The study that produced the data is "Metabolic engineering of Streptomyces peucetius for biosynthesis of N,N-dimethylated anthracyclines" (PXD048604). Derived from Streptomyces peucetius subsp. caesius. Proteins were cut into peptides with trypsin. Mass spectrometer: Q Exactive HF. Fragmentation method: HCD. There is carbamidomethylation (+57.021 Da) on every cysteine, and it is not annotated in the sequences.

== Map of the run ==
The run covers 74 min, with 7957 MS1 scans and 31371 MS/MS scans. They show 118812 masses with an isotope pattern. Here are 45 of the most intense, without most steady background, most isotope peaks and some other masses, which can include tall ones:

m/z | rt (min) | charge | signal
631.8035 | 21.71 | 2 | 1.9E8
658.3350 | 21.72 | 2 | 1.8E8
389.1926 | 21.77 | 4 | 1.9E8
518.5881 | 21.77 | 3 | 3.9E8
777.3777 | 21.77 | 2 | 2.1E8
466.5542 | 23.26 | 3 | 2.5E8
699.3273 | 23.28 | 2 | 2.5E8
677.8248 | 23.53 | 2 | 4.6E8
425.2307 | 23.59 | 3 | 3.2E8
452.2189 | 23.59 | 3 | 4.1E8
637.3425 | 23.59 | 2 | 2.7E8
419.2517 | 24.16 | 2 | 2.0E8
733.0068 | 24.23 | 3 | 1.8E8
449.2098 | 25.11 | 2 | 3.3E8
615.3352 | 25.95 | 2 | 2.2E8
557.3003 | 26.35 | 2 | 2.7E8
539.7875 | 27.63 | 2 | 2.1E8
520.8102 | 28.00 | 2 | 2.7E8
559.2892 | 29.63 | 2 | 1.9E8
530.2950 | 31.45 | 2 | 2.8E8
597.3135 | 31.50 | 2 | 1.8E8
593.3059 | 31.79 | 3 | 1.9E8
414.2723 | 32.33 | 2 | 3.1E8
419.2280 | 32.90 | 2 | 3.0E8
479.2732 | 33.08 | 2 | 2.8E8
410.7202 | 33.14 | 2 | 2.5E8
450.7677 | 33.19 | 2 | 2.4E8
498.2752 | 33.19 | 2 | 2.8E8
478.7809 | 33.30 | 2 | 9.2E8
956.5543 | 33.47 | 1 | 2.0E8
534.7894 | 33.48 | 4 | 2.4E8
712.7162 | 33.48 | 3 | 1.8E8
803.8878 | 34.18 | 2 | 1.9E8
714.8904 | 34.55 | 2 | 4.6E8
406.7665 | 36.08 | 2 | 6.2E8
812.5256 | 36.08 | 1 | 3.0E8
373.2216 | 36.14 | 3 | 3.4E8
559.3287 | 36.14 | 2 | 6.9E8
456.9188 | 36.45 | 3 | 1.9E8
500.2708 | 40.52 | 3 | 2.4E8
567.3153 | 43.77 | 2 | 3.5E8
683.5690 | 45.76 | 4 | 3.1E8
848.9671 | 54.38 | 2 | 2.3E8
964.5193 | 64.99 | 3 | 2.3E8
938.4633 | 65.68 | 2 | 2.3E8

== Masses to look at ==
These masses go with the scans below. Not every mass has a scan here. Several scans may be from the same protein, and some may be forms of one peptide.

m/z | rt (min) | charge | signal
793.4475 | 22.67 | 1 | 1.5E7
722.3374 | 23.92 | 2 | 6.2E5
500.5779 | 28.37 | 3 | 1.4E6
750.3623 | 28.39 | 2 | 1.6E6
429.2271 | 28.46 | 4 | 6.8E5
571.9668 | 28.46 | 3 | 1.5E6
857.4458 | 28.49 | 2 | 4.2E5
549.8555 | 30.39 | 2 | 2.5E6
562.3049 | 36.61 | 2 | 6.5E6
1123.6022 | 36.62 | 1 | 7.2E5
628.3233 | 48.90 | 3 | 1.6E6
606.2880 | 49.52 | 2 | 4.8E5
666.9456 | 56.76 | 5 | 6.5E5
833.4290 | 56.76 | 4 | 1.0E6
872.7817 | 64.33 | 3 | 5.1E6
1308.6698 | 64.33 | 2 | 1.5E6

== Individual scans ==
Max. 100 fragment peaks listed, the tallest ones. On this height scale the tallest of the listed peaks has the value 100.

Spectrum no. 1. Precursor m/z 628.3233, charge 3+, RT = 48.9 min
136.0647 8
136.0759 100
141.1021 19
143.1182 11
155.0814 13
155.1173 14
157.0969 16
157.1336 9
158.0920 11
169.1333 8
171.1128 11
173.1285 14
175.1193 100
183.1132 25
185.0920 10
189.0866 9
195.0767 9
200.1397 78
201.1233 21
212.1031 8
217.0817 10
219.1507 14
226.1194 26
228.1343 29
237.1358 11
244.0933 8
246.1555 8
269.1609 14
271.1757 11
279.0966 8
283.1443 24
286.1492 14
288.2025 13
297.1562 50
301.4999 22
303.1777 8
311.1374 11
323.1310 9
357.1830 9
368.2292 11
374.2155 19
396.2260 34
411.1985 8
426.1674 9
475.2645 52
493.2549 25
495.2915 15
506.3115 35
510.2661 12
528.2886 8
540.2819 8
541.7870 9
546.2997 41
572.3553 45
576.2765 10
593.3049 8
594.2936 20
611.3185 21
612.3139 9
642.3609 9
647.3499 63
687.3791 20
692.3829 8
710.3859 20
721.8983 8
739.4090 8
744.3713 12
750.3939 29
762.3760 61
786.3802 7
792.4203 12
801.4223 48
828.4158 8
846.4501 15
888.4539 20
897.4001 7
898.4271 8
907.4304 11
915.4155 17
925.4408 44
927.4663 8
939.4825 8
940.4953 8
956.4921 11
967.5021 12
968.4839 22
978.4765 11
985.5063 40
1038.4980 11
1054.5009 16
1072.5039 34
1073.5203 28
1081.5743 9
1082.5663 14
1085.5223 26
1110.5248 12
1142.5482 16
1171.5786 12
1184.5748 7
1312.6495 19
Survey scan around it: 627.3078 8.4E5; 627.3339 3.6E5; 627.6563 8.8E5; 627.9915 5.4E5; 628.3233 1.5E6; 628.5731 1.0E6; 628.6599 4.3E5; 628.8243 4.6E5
Peptide: VTNPGAAVVFYDTATAQR with an M+2 precursor (99%)
Explained peaks: 136.0759: imm Y, 175.1193: y1, 647.3499: y6, 762.3760: y7, 475.2645: y4, 297.1562: b3-18, 925.4408: y8, 546.2997: y5, 396.2260: int(PGAAV), 1072.5039: y9, 226.1194: int(PGA), 183.1132: b2-18, 283.1443: int(FY-28), 611.3185: b7, 201.1233: b2, 710.3859: b8, 594.2936: b7-17, 374.2155: y3, 1054.5009: y9-18, 495.2915: int(PGAAVV), 286.1492: y2-17, 173.1285: a2, 155.0814: int(PG), 1171.5786: y10, 744.3713: y7-18, 792.4203: b9-17, 171.1128: int(AV), 158.0920: y1-17, 143.1182: int(AV-28), 907.4304: y8-18, 311.1374: int(FY), 217.0817: int(DT), 189.0866: int(DT-28), 426.1674: int(FYD), 593.3049: b7-18, 540.2819: b6, 212.1031: int(NP), 279.0966: int(YD), 303.1777: y2, 528.2886: y5-18

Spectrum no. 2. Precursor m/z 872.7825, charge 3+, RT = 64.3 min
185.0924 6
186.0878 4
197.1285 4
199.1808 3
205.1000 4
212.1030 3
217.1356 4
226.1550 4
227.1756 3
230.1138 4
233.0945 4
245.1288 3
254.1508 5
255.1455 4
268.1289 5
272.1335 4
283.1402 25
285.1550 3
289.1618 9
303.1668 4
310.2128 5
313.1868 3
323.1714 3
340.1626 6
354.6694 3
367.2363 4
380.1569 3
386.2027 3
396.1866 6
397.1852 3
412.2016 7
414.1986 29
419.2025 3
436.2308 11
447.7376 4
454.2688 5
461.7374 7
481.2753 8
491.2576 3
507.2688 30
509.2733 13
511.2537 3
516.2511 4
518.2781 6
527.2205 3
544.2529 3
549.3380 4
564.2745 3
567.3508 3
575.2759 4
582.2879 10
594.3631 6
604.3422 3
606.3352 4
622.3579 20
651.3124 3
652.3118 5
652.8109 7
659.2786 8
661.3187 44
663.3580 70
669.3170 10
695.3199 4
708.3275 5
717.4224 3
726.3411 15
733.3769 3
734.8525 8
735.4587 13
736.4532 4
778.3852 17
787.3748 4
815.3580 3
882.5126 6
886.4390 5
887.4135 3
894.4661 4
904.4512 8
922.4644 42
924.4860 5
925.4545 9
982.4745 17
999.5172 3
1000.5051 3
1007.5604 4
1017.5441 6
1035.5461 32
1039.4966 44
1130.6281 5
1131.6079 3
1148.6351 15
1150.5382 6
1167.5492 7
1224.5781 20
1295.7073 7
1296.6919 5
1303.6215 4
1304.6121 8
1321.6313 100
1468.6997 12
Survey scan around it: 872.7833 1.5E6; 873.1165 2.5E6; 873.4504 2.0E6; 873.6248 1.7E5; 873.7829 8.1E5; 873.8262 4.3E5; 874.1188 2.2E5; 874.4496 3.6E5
Peptide: PSTQPASGPVLLFPGQGGFDGVAFNR (99%)
Explained peaks: 1321.6313: y13, 663.3580: y6, 1039.4966: y10, 661.3187: y13^2, 922.4644: b10, 1035.5461: b11, 507.2688: y4, 414.1986: b4, 283.1402: int(PGQ), 1224.5781: y12, 982.4745: y9, 778.3852: y7, 726.3411: b8, 1148.6351: b12, 509.2733: int(PASGPV), 1468.6997: y14, 436.2308: y3, 669.3170: b7, 582.2879: b6, 925.4545: y8, 289.1618: y2, 1304.6121: y13-17, 904.4512: b10-18, 734.8525: y14^2, 652.8109: y13-17^2, 1167.5492: y11, 1295.7073: b13, 396.1866: b4-18, 1017.5441: b11-18, 340.1626: int(PGQG), 1150.5382: y11-17, 185.0924: b2, 652.3118: y13-18^2, 1130.6281: b12-18, 254.1508: int(GPV), 708.3275: b8-18, 268.1289: b3-18, 310.2128: int(PVL), 272.1335: y2-17, 197.1285: int(PV), 367.2363: int(GPVL), 217.1356: int(FP-28), 894.4661: a10, 575.2759: y11-18^2, 230.1138: int(TQ), 186.0878: int(GQ), 1303.6215: y13-18, 606.3352: y5, 1131.6079: b12-17, 386.2027: a4, 199.1808: int(LL-28), 245.1288: int(FP), 651.3124: b7-18, 227.1756: int(LL), 397.1852: int(PGQGG), 212.1030: int(TQ-18), 564.2745: b6-18, 511.2537: b5, 544.2529: int(PGQGGF), 419.2025: y3-17

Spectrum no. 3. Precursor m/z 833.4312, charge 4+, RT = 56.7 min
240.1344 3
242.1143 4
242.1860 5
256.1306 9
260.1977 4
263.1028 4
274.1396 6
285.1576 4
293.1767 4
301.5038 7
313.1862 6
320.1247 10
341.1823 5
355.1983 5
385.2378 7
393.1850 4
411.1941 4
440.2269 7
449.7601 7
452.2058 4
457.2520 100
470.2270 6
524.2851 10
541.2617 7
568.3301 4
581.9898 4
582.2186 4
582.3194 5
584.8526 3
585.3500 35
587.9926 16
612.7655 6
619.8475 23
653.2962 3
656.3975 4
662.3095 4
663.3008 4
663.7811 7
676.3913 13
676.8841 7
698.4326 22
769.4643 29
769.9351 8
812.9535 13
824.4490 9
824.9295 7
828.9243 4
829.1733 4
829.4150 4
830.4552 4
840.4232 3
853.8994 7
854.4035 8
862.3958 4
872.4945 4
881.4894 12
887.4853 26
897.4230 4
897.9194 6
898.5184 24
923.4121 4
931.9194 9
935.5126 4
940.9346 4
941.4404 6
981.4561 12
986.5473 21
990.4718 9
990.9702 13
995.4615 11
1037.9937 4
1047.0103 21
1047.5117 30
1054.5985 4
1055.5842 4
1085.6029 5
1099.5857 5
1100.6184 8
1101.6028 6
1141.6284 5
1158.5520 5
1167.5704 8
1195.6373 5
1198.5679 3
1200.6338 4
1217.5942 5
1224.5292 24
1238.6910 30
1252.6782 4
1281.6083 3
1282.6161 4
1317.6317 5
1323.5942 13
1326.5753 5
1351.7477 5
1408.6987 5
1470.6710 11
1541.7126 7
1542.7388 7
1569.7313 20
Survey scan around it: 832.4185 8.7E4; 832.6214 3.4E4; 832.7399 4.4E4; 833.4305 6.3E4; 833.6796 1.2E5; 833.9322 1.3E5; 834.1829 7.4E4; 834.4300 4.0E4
Peptide: GFGFLSRDDGGDVFVHSSVLPSGVEALKPGQR (99%)
Explained peaks: 457.2520: y4, 585.3500: y5, 1238.6910: y12, 1047.5117: b20^2 13C, 769.4643: y7, 898.5184: y8, 1224.5292: b12, 619.8475: y12^2, 698.4326: y6, 1047.0103: b20^2, 1569.7313: b15, 587.9926: y17^3, 990.9702: b19^2 13C, 812.9535: y16^2, 676.3913: y13^2, 1323.5942: b13, 881.4894: y17^2, 981.4561: b19-18^2, 1470.6710: b14, 995.4615: b9, 990.4718: b19^2, 256.1306: int(SSV-18), 931.9194: b18-18^2, 854.4035: b16^2 13C, 1167.5704: b23^2, 440.2269: y4-17, 541.2617: int(PSGVEA), 385.2378: y7^2, 853.8994: b16^2, 449.7601: y8^2, 612.7655: b12^2, 274.1396: int(SSV), 897.9194: b17^2 13C, 941.4404: b18^2 13C, 470.2270: int(PSGVE), 242.1860: int(LK), 341.1823: int(PSGV), 1141.6284: y11, 1158.5520: b23-18^2, 355.1983: int(LPSG), 1351.7477: y13, 293.1767: y5^2, 568.3301: y5-17, 1054.5985: y10, 828.9243: parent-18^4, 897.4230: b17^2, 242.1143: int(PSG), 829.1733: parent-17^4, 940.9346: b18^2, 1037.9937: b20-18^2, 872.4945: y17-18^2, 662.3095: b13^2, 1281.6083: b25^2, 653.2962: b13-18^2

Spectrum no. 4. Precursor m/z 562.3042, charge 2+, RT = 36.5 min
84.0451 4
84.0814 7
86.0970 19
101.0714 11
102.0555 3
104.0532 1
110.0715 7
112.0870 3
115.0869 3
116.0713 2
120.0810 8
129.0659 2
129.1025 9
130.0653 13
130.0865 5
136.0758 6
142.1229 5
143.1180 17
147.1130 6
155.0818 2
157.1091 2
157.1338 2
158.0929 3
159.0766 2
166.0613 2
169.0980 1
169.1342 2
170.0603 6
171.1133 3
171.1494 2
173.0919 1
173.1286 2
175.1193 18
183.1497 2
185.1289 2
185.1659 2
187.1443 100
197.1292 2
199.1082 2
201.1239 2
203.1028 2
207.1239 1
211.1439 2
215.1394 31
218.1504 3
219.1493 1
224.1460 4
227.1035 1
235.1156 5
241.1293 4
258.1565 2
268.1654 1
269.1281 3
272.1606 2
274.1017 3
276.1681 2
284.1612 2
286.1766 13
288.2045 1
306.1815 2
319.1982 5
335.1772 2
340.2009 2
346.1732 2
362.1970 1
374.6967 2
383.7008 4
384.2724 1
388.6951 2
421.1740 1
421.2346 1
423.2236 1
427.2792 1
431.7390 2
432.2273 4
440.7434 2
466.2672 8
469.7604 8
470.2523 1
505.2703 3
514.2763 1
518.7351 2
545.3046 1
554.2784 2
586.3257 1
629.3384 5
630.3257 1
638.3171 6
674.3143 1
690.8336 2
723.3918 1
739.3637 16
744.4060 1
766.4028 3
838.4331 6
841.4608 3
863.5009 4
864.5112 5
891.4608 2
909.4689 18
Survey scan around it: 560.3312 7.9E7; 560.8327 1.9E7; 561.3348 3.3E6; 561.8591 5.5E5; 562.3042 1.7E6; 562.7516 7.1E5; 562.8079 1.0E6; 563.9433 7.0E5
Peptide: TIAVTGDFTAK (99%)
Explained peaks: 187.1443: a2, 215.1394: b2, 86.0970: imm L/I, 909.4689: y9, 143.1180: int(AV-28), 739.3637: y7, 286.1766: b3, 129.1025: y1-18, 120.0810: imm F, 466.2672: y4, 84.0814: imm K-17, 147.1130: y1, 638.3171: y6, 838.4331: y8, 130.0865: y1-17, 319.1982: y3, 171.1133: int(AV), 218.1504: y2, 274.1017: int(TGD), 201.1239: y2-17, 157.1338: int(IA-28), 155.0818: int(TA-18), 185.1289: int(IA), 159.0766: int(TG), 272.1606: int(AVT), 891.4608: y9-18, 197.1292: b2-18, 173.0919: int(TA), 268.1654: b3-18, 421.1740: int(TGDF)

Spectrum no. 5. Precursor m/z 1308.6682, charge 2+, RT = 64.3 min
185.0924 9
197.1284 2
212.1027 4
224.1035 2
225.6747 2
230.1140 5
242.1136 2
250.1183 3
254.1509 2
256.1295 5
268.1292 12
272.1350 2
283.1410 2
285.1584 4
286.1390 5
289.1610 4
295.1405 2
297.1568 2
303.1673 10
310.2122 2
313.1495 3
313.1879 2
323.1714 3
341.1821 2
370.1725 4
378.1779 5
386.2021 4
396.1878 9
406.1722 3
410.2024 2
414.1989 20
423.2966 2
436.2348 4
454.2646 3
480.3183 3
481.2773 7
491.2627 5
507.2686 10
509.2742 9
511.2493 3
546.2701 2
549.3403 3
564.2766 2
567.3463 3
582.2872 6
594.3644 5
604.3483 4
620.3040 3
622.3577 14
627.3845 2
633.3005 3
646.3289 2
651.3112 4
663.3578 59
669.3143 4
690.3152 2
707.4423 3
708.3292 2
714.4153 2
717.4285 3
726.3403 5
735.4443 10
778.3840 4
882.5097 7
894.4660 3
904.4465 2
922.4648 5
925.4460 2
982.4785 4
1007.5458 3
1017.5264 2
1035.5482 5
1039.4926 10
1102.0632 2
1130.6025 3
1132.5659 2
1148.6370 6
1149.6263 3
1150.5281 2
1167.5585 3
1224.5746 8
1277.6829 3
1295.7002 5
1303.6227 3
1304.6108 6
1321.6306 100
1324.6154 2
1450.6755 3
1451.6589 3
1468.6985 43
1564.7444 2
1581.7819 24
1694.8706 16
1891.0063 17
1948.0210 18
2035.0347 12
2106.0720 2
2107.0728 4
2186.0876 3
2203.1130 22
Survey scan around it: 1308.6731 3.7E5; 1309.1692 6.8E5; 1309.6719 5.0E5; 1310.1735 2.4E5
Same neutral mass as scan 2, in a different charge state and at about the same time. Shared peaks include scan 2's y7, y8, y9, y10, y11, y12, y13 and y14.
Peptide: PSTQPASGPVLLFPGQGGFDGVAFNR (99%)
Explained peaks: 1321.6306: y13, 663.3578: y6, 1468.6985: y14, 1581.7819: y15, 2203.1130: y22, 414.1989: b4, 1948.0210: y19, 1891.0063: y18, 1694.8706: y16, 2035.0347: y20, 268.1292: b3-18, 507.2686: y4, 1039.4926: y10, 509.2742: int(PASGPV), 396.1878: b4-18, 185.0924: b2, 1224.5746: y12, 1148.6370: b12, 582.2872: b6, 1304.6108: y13-17, 1295.7002: b13, 726.3403: b8, 1035.5482: b11, 230.1140: int(TQ), 922.4648: b10, 286.1390: b3, 256.1295: int(PAS), 2107.0728: y21 13C, 982.4785: y9, 651.3112: b7-18, 436.2348: y3, 778.3840: y7, 669.3143: b7, 289.1610: y2, 212.1027: int(TQ-18), 386.2021: a4, 1451.6589: y14-17, 894.4660: a10, 2186.0876: y22-17, 1007.5458: a11, 1303.6227: y13-18, 1130.6025: b12-18, 1450.6755: y14-18, 1167.5585: y11, 1277.6829: b13-18, 313.1495: int(PASG), 511.2493: b5, 2106.0720: y21, 708.3292: b8-18, 564.2766: b6-18, 1102.0632: y22^2, 297.1568: int(QPA), 224.1035: int(SGP-18), 423.2966: int(PVLL), 1017.5264: b11-18, 197.1284: int(PV), 272.1350: y2-17, 904.4465: b10-18, 310.2122: int(PVL), 341.1821: int(SGPV), 254.1509: int(GPV), 1150.5281: y11-17, 646.3289: y6-17, 242.1136: int(SGP), 283.1410: int(PGQ), 1564.7444: y15-17, 925.4460: y8, 410.2024: int(PASGP)

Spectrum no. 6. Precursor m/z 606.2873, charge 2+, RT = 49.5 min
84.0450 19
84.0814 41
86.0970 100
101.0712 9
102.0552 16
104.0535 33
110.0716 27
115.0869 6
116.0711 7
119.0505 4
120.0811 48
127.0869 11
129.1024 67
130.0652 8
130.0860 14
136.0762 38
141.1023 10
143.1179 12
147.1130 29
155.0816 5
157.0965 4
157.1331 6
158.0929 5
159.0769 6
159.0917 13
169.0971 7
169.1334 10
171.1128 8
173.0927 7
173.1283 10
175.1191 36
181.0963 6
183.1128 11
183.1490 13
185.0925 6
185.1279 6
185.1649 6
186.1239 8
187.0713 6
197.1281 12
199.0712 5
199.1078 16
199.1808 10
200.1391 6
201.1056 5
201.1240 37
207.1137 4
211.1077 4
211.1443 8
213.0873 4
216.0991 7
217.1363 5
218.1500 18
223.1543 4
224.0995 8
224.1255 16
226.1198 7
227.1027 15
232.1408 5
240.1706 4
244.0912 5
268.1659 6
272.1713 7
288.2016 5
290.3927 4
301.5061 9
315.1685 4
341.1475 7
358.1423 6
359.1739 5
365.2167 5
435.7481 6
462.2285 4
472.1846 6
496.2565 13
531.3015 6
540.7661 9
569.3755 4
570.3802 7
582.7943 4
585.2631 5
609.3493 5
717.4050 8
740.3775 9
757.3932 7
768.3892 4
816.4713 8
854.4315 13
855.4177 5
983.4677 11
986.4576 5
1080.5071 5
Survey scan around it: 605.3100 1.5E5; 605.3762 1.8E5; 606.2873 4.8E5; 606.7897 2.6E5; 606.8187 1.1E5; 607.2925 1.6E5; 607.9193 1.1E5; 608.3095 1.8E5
Peptide: MPENMIMFAK (99%)
Explained peaks: 86.0970: imm L/I, 129.1024: y1-18, 120.0811: imm F, 84.0814: imm K-17, 201.1240: y2-17, 104.0535: imm M, 147.1130: y1, 84.0450: imm E-18, 218.1500: y2, 102.0552: imm E, 130.0860: y1-17, 854.4315: y7, 496.2565: y4, 983.4677: y8, 540.7661: y9^2, 740.3775: y6, 341.1475: int(PEN), 358.1423: b3, 200.1391: y2-18, 472.1846: b4, 201.1056: a2, 1080.5071: y9, 365.2167: y3, 359.1739: int(NMI), 609.3493: y5

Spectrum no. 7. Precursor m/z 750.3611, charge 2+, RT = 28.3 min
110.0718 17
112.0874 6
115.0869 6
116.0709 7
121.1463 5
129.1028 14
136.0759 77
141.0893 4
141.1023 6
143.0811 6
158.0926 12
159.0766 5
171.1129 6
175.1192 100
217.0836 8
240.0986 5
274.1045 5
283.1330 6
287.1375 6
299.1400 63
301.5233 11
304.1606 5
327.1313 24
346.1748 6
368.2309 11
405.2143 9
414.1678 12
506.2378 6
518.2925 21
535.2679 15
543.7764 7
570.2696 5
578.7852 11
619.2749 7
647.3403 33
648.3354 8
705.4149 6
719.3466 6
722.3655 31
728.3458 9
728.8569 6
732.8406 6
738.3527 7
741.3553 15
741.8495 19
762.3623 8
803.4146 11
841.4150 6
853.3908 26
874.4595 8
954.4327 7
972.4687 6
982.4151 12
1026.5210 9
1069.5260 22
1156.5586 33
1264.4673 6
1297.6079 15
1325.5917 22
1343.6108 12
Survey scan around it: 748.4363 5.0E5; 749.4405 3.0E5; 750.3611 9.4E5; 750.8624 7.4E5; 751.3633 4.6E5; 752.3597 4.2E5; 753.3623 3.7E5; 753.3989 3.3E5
Peptide: YYSPARDELTER (99%)
Explained peaks: 175.1192: y1, 136.0759: imm Y, 299.1400: a2, 647.3403: y5, 1156.5586: y10-17, 853.3908: b7, 327.1313: b2, 1325.5917: b11, 1069.5260: y9-17, 518.2925: y4, 741.8495: parent-17^2, 1297.6079: a11, 741.3553: parent-18^2, 535.2679: y9-17^2, 982.4151: b8, 158.0926: y1-17, 414.1678: b3, 578.7852: y10-17^2, 405.2143: y3, 762.3623: y6, 954.4327: a8, 738.3527: b6, 543.7764: y9^2, 112.0874: imm R-17, 972.4687: y8-17, 287.1375: y2-17, 304.1606: y2

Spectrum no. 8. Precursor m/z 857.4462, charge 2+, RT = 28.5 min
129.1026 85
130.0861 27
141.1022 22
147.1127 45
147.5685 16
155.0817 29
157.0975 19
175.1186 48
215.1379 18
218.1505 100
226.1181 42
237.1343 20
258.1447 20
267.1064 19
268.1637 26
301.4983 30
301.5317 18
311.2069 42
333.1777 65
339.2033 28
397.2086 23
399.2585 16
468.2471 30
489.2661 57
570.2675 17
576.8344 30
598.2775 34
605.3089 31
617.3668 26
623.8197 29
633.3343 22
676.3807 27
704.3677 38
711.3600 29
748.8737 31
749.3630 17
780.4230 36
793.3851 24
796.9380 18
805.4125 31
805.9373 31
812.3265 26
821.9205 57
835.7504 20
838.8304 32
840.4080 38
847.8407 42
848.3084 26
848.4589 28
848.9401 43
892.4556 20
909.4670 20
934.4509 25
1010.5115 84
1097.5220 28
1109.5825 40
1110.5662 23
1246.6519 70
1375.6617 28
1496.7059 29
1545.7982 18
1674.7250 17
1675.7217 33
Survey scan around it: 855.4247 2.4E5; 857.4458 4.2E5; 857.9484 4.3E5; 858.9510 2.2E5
Peptide: APGIEHVTEYKGVDAK (99%)
Explained peaks: 218.1505: y2, 129.1026: y1-18, 1010.5115: y9, 1246.6519: y11, 333.1777: y3, 821.9205: y15^2, 489.2661: y5, 147.1127: y1, 848.9401: parent-17^2, 226.1181: b3, 311.2069: a4, 1109.5825: y10, 704.3677: b7, 780.4230: y7, 805.4125: b8, 605.3089: b6, 748.8737: b14^2, 468.2471: b5, 155.0817: int(PG), 623.8197: y11^2, 339.2033: b4, 1097.5220: b10, 1375.6617: y12, 676.3807: a7, 130.0861: y1-17, 617.3668: y6, 268.1637: int(PGI), 934.4509: b9, 397.2086: int(PGIE), 633.3343: int(PGIEHV), 141.1022: a2, 237.1343: int(HV), 909.4670: y8, 892.4556: y8-17, 267.1064: int(EH), 157.0975: int(GV), 1545.7982: y14

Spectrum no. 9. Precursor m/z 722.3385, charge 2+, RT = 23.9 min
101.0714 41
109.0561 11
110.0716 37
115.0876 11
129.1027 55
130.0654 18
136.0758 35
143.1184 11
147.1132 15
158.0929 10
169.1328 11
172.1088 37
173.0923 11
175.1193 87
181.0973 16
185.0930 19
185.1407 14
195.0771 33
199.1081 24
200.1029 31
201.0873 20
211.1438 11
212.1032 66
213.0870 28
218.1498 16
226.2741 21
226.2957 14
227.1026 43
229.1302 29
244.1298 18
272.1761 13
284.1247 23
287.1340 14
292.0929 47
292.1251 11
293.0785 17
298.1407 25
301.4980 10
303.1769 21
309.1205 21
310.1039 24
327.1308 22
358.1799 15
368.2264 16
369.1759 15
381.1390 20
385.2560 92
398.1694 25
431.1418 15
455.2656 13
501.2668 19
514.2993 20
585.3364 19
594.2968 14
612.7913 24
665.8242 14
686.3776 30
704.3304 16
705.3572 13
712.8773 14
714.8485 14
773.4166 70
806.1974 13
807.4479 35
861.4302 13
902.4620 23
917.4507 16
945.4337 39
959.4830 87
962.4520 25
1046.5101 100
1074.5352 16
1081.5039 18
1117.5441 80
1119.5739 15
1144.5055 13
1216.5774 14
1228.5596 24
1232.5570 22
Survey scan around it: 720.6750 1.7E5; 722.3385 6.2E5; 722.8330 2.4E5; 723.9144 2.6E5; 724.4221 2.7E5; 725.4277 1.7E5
Peptide: NPDASGESTAEPLR (99%)
Explained peaks: 1046.5101: y10, 385.2560: y3, 175.1193: y1, 959.4830: y9, 1117.5441: y11, 773.4166: y7, 212.1032: b2, 227.1026: int(EP), 195.0771: b2-17, 686.3776: y6, 213.0870: int(PD), 298.1407: int(AEP), 398.1694: b4, 199.1081: int(EP-28), 310.1039: b3-17, 284.1247: int(PDA), 902.4620: y8, 327.1308: b3, 309.1205: b3-18, 201.0873: int(AE), 381.1390: b4-17, 514.2993: y4, 185.0930: int(PD-28), 585.3364: y5, 368.2264: y3-17, 173.0923: int(TA), 211.1438: int(PL), 158.0929: y1-17

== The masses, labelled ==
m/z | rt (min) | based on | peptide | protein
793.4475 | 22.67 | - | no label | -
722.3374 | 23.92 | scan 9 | NPDASGESTAEPLR | WYL domain-containing protein (A0ABY6I2K8)
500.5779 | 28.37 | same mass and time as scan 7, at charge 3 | YYSPARDELTER | WYL domain-containing protein (A0ABY6I2K8)
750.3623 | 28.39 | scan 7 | YYSPARDELTER | WYL domain-containing protein (A0ABY6I2K8)
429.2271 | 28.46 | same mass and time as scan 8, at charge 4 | APGIEHVTEYKGVDAK | ABC transporter permease (A0ABY6I8I8)
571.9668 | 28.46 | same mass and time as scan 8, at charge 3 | APGIEHVTEYKGVDAK | ABC transporter permease (A0ABY6I8I8)
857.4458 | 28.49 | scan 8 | APGIEHVTEYKGVDAK | ABC transporter permease (A0ABY6I8I8)
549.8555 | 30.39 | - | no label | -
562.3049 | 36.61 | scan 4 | TIAVTGDFTAK | ABC transporter permease (A0ABY6I8I8)
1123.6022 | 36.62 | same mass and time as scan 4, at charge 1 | TIAVTGDFTAK | ABC transporter permease (A0ABY6I8I8)
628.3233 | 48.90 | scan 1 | VTNPGAAVVFYDTATAQR with an M+2 precursor | ABC transporter permease (A0ABY6I8I8)
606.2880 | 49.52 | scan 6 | MPENMIMFAK | ABC transporter permease (A0ABY6I8I8)
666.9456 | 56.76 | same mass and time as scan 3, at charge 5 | GFGFLSRDDGGDVFVHSSVLPSGVEALKPGQR | -
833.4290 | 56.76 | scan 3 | GFGFLSRDDGGDVFVHSSVLPSGVEALKPGQR | -
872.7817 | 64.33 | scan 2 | PSTQPASGPVLLFPGQGGFDGVAFNR | -
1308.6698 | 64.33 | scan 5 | PSTQPASGPVLLFPGQGGFDGVAFNR | -

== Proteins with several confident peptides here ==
- Scans 1, 4, 6 and 8: 4 peptides of ABC transporter permease (OGH68_14375, A0ABY6I8I8). These scans cover residues 169-179, 188-205, 557-572 and 677-686 of its 858 residues.
- Scans 7 and 9: 2 peptides of WYL domain-containing protein (OGH68_06835, A0ABY6I2K8). These scans cover residues 74-87 and 166-177 of its 334 residues.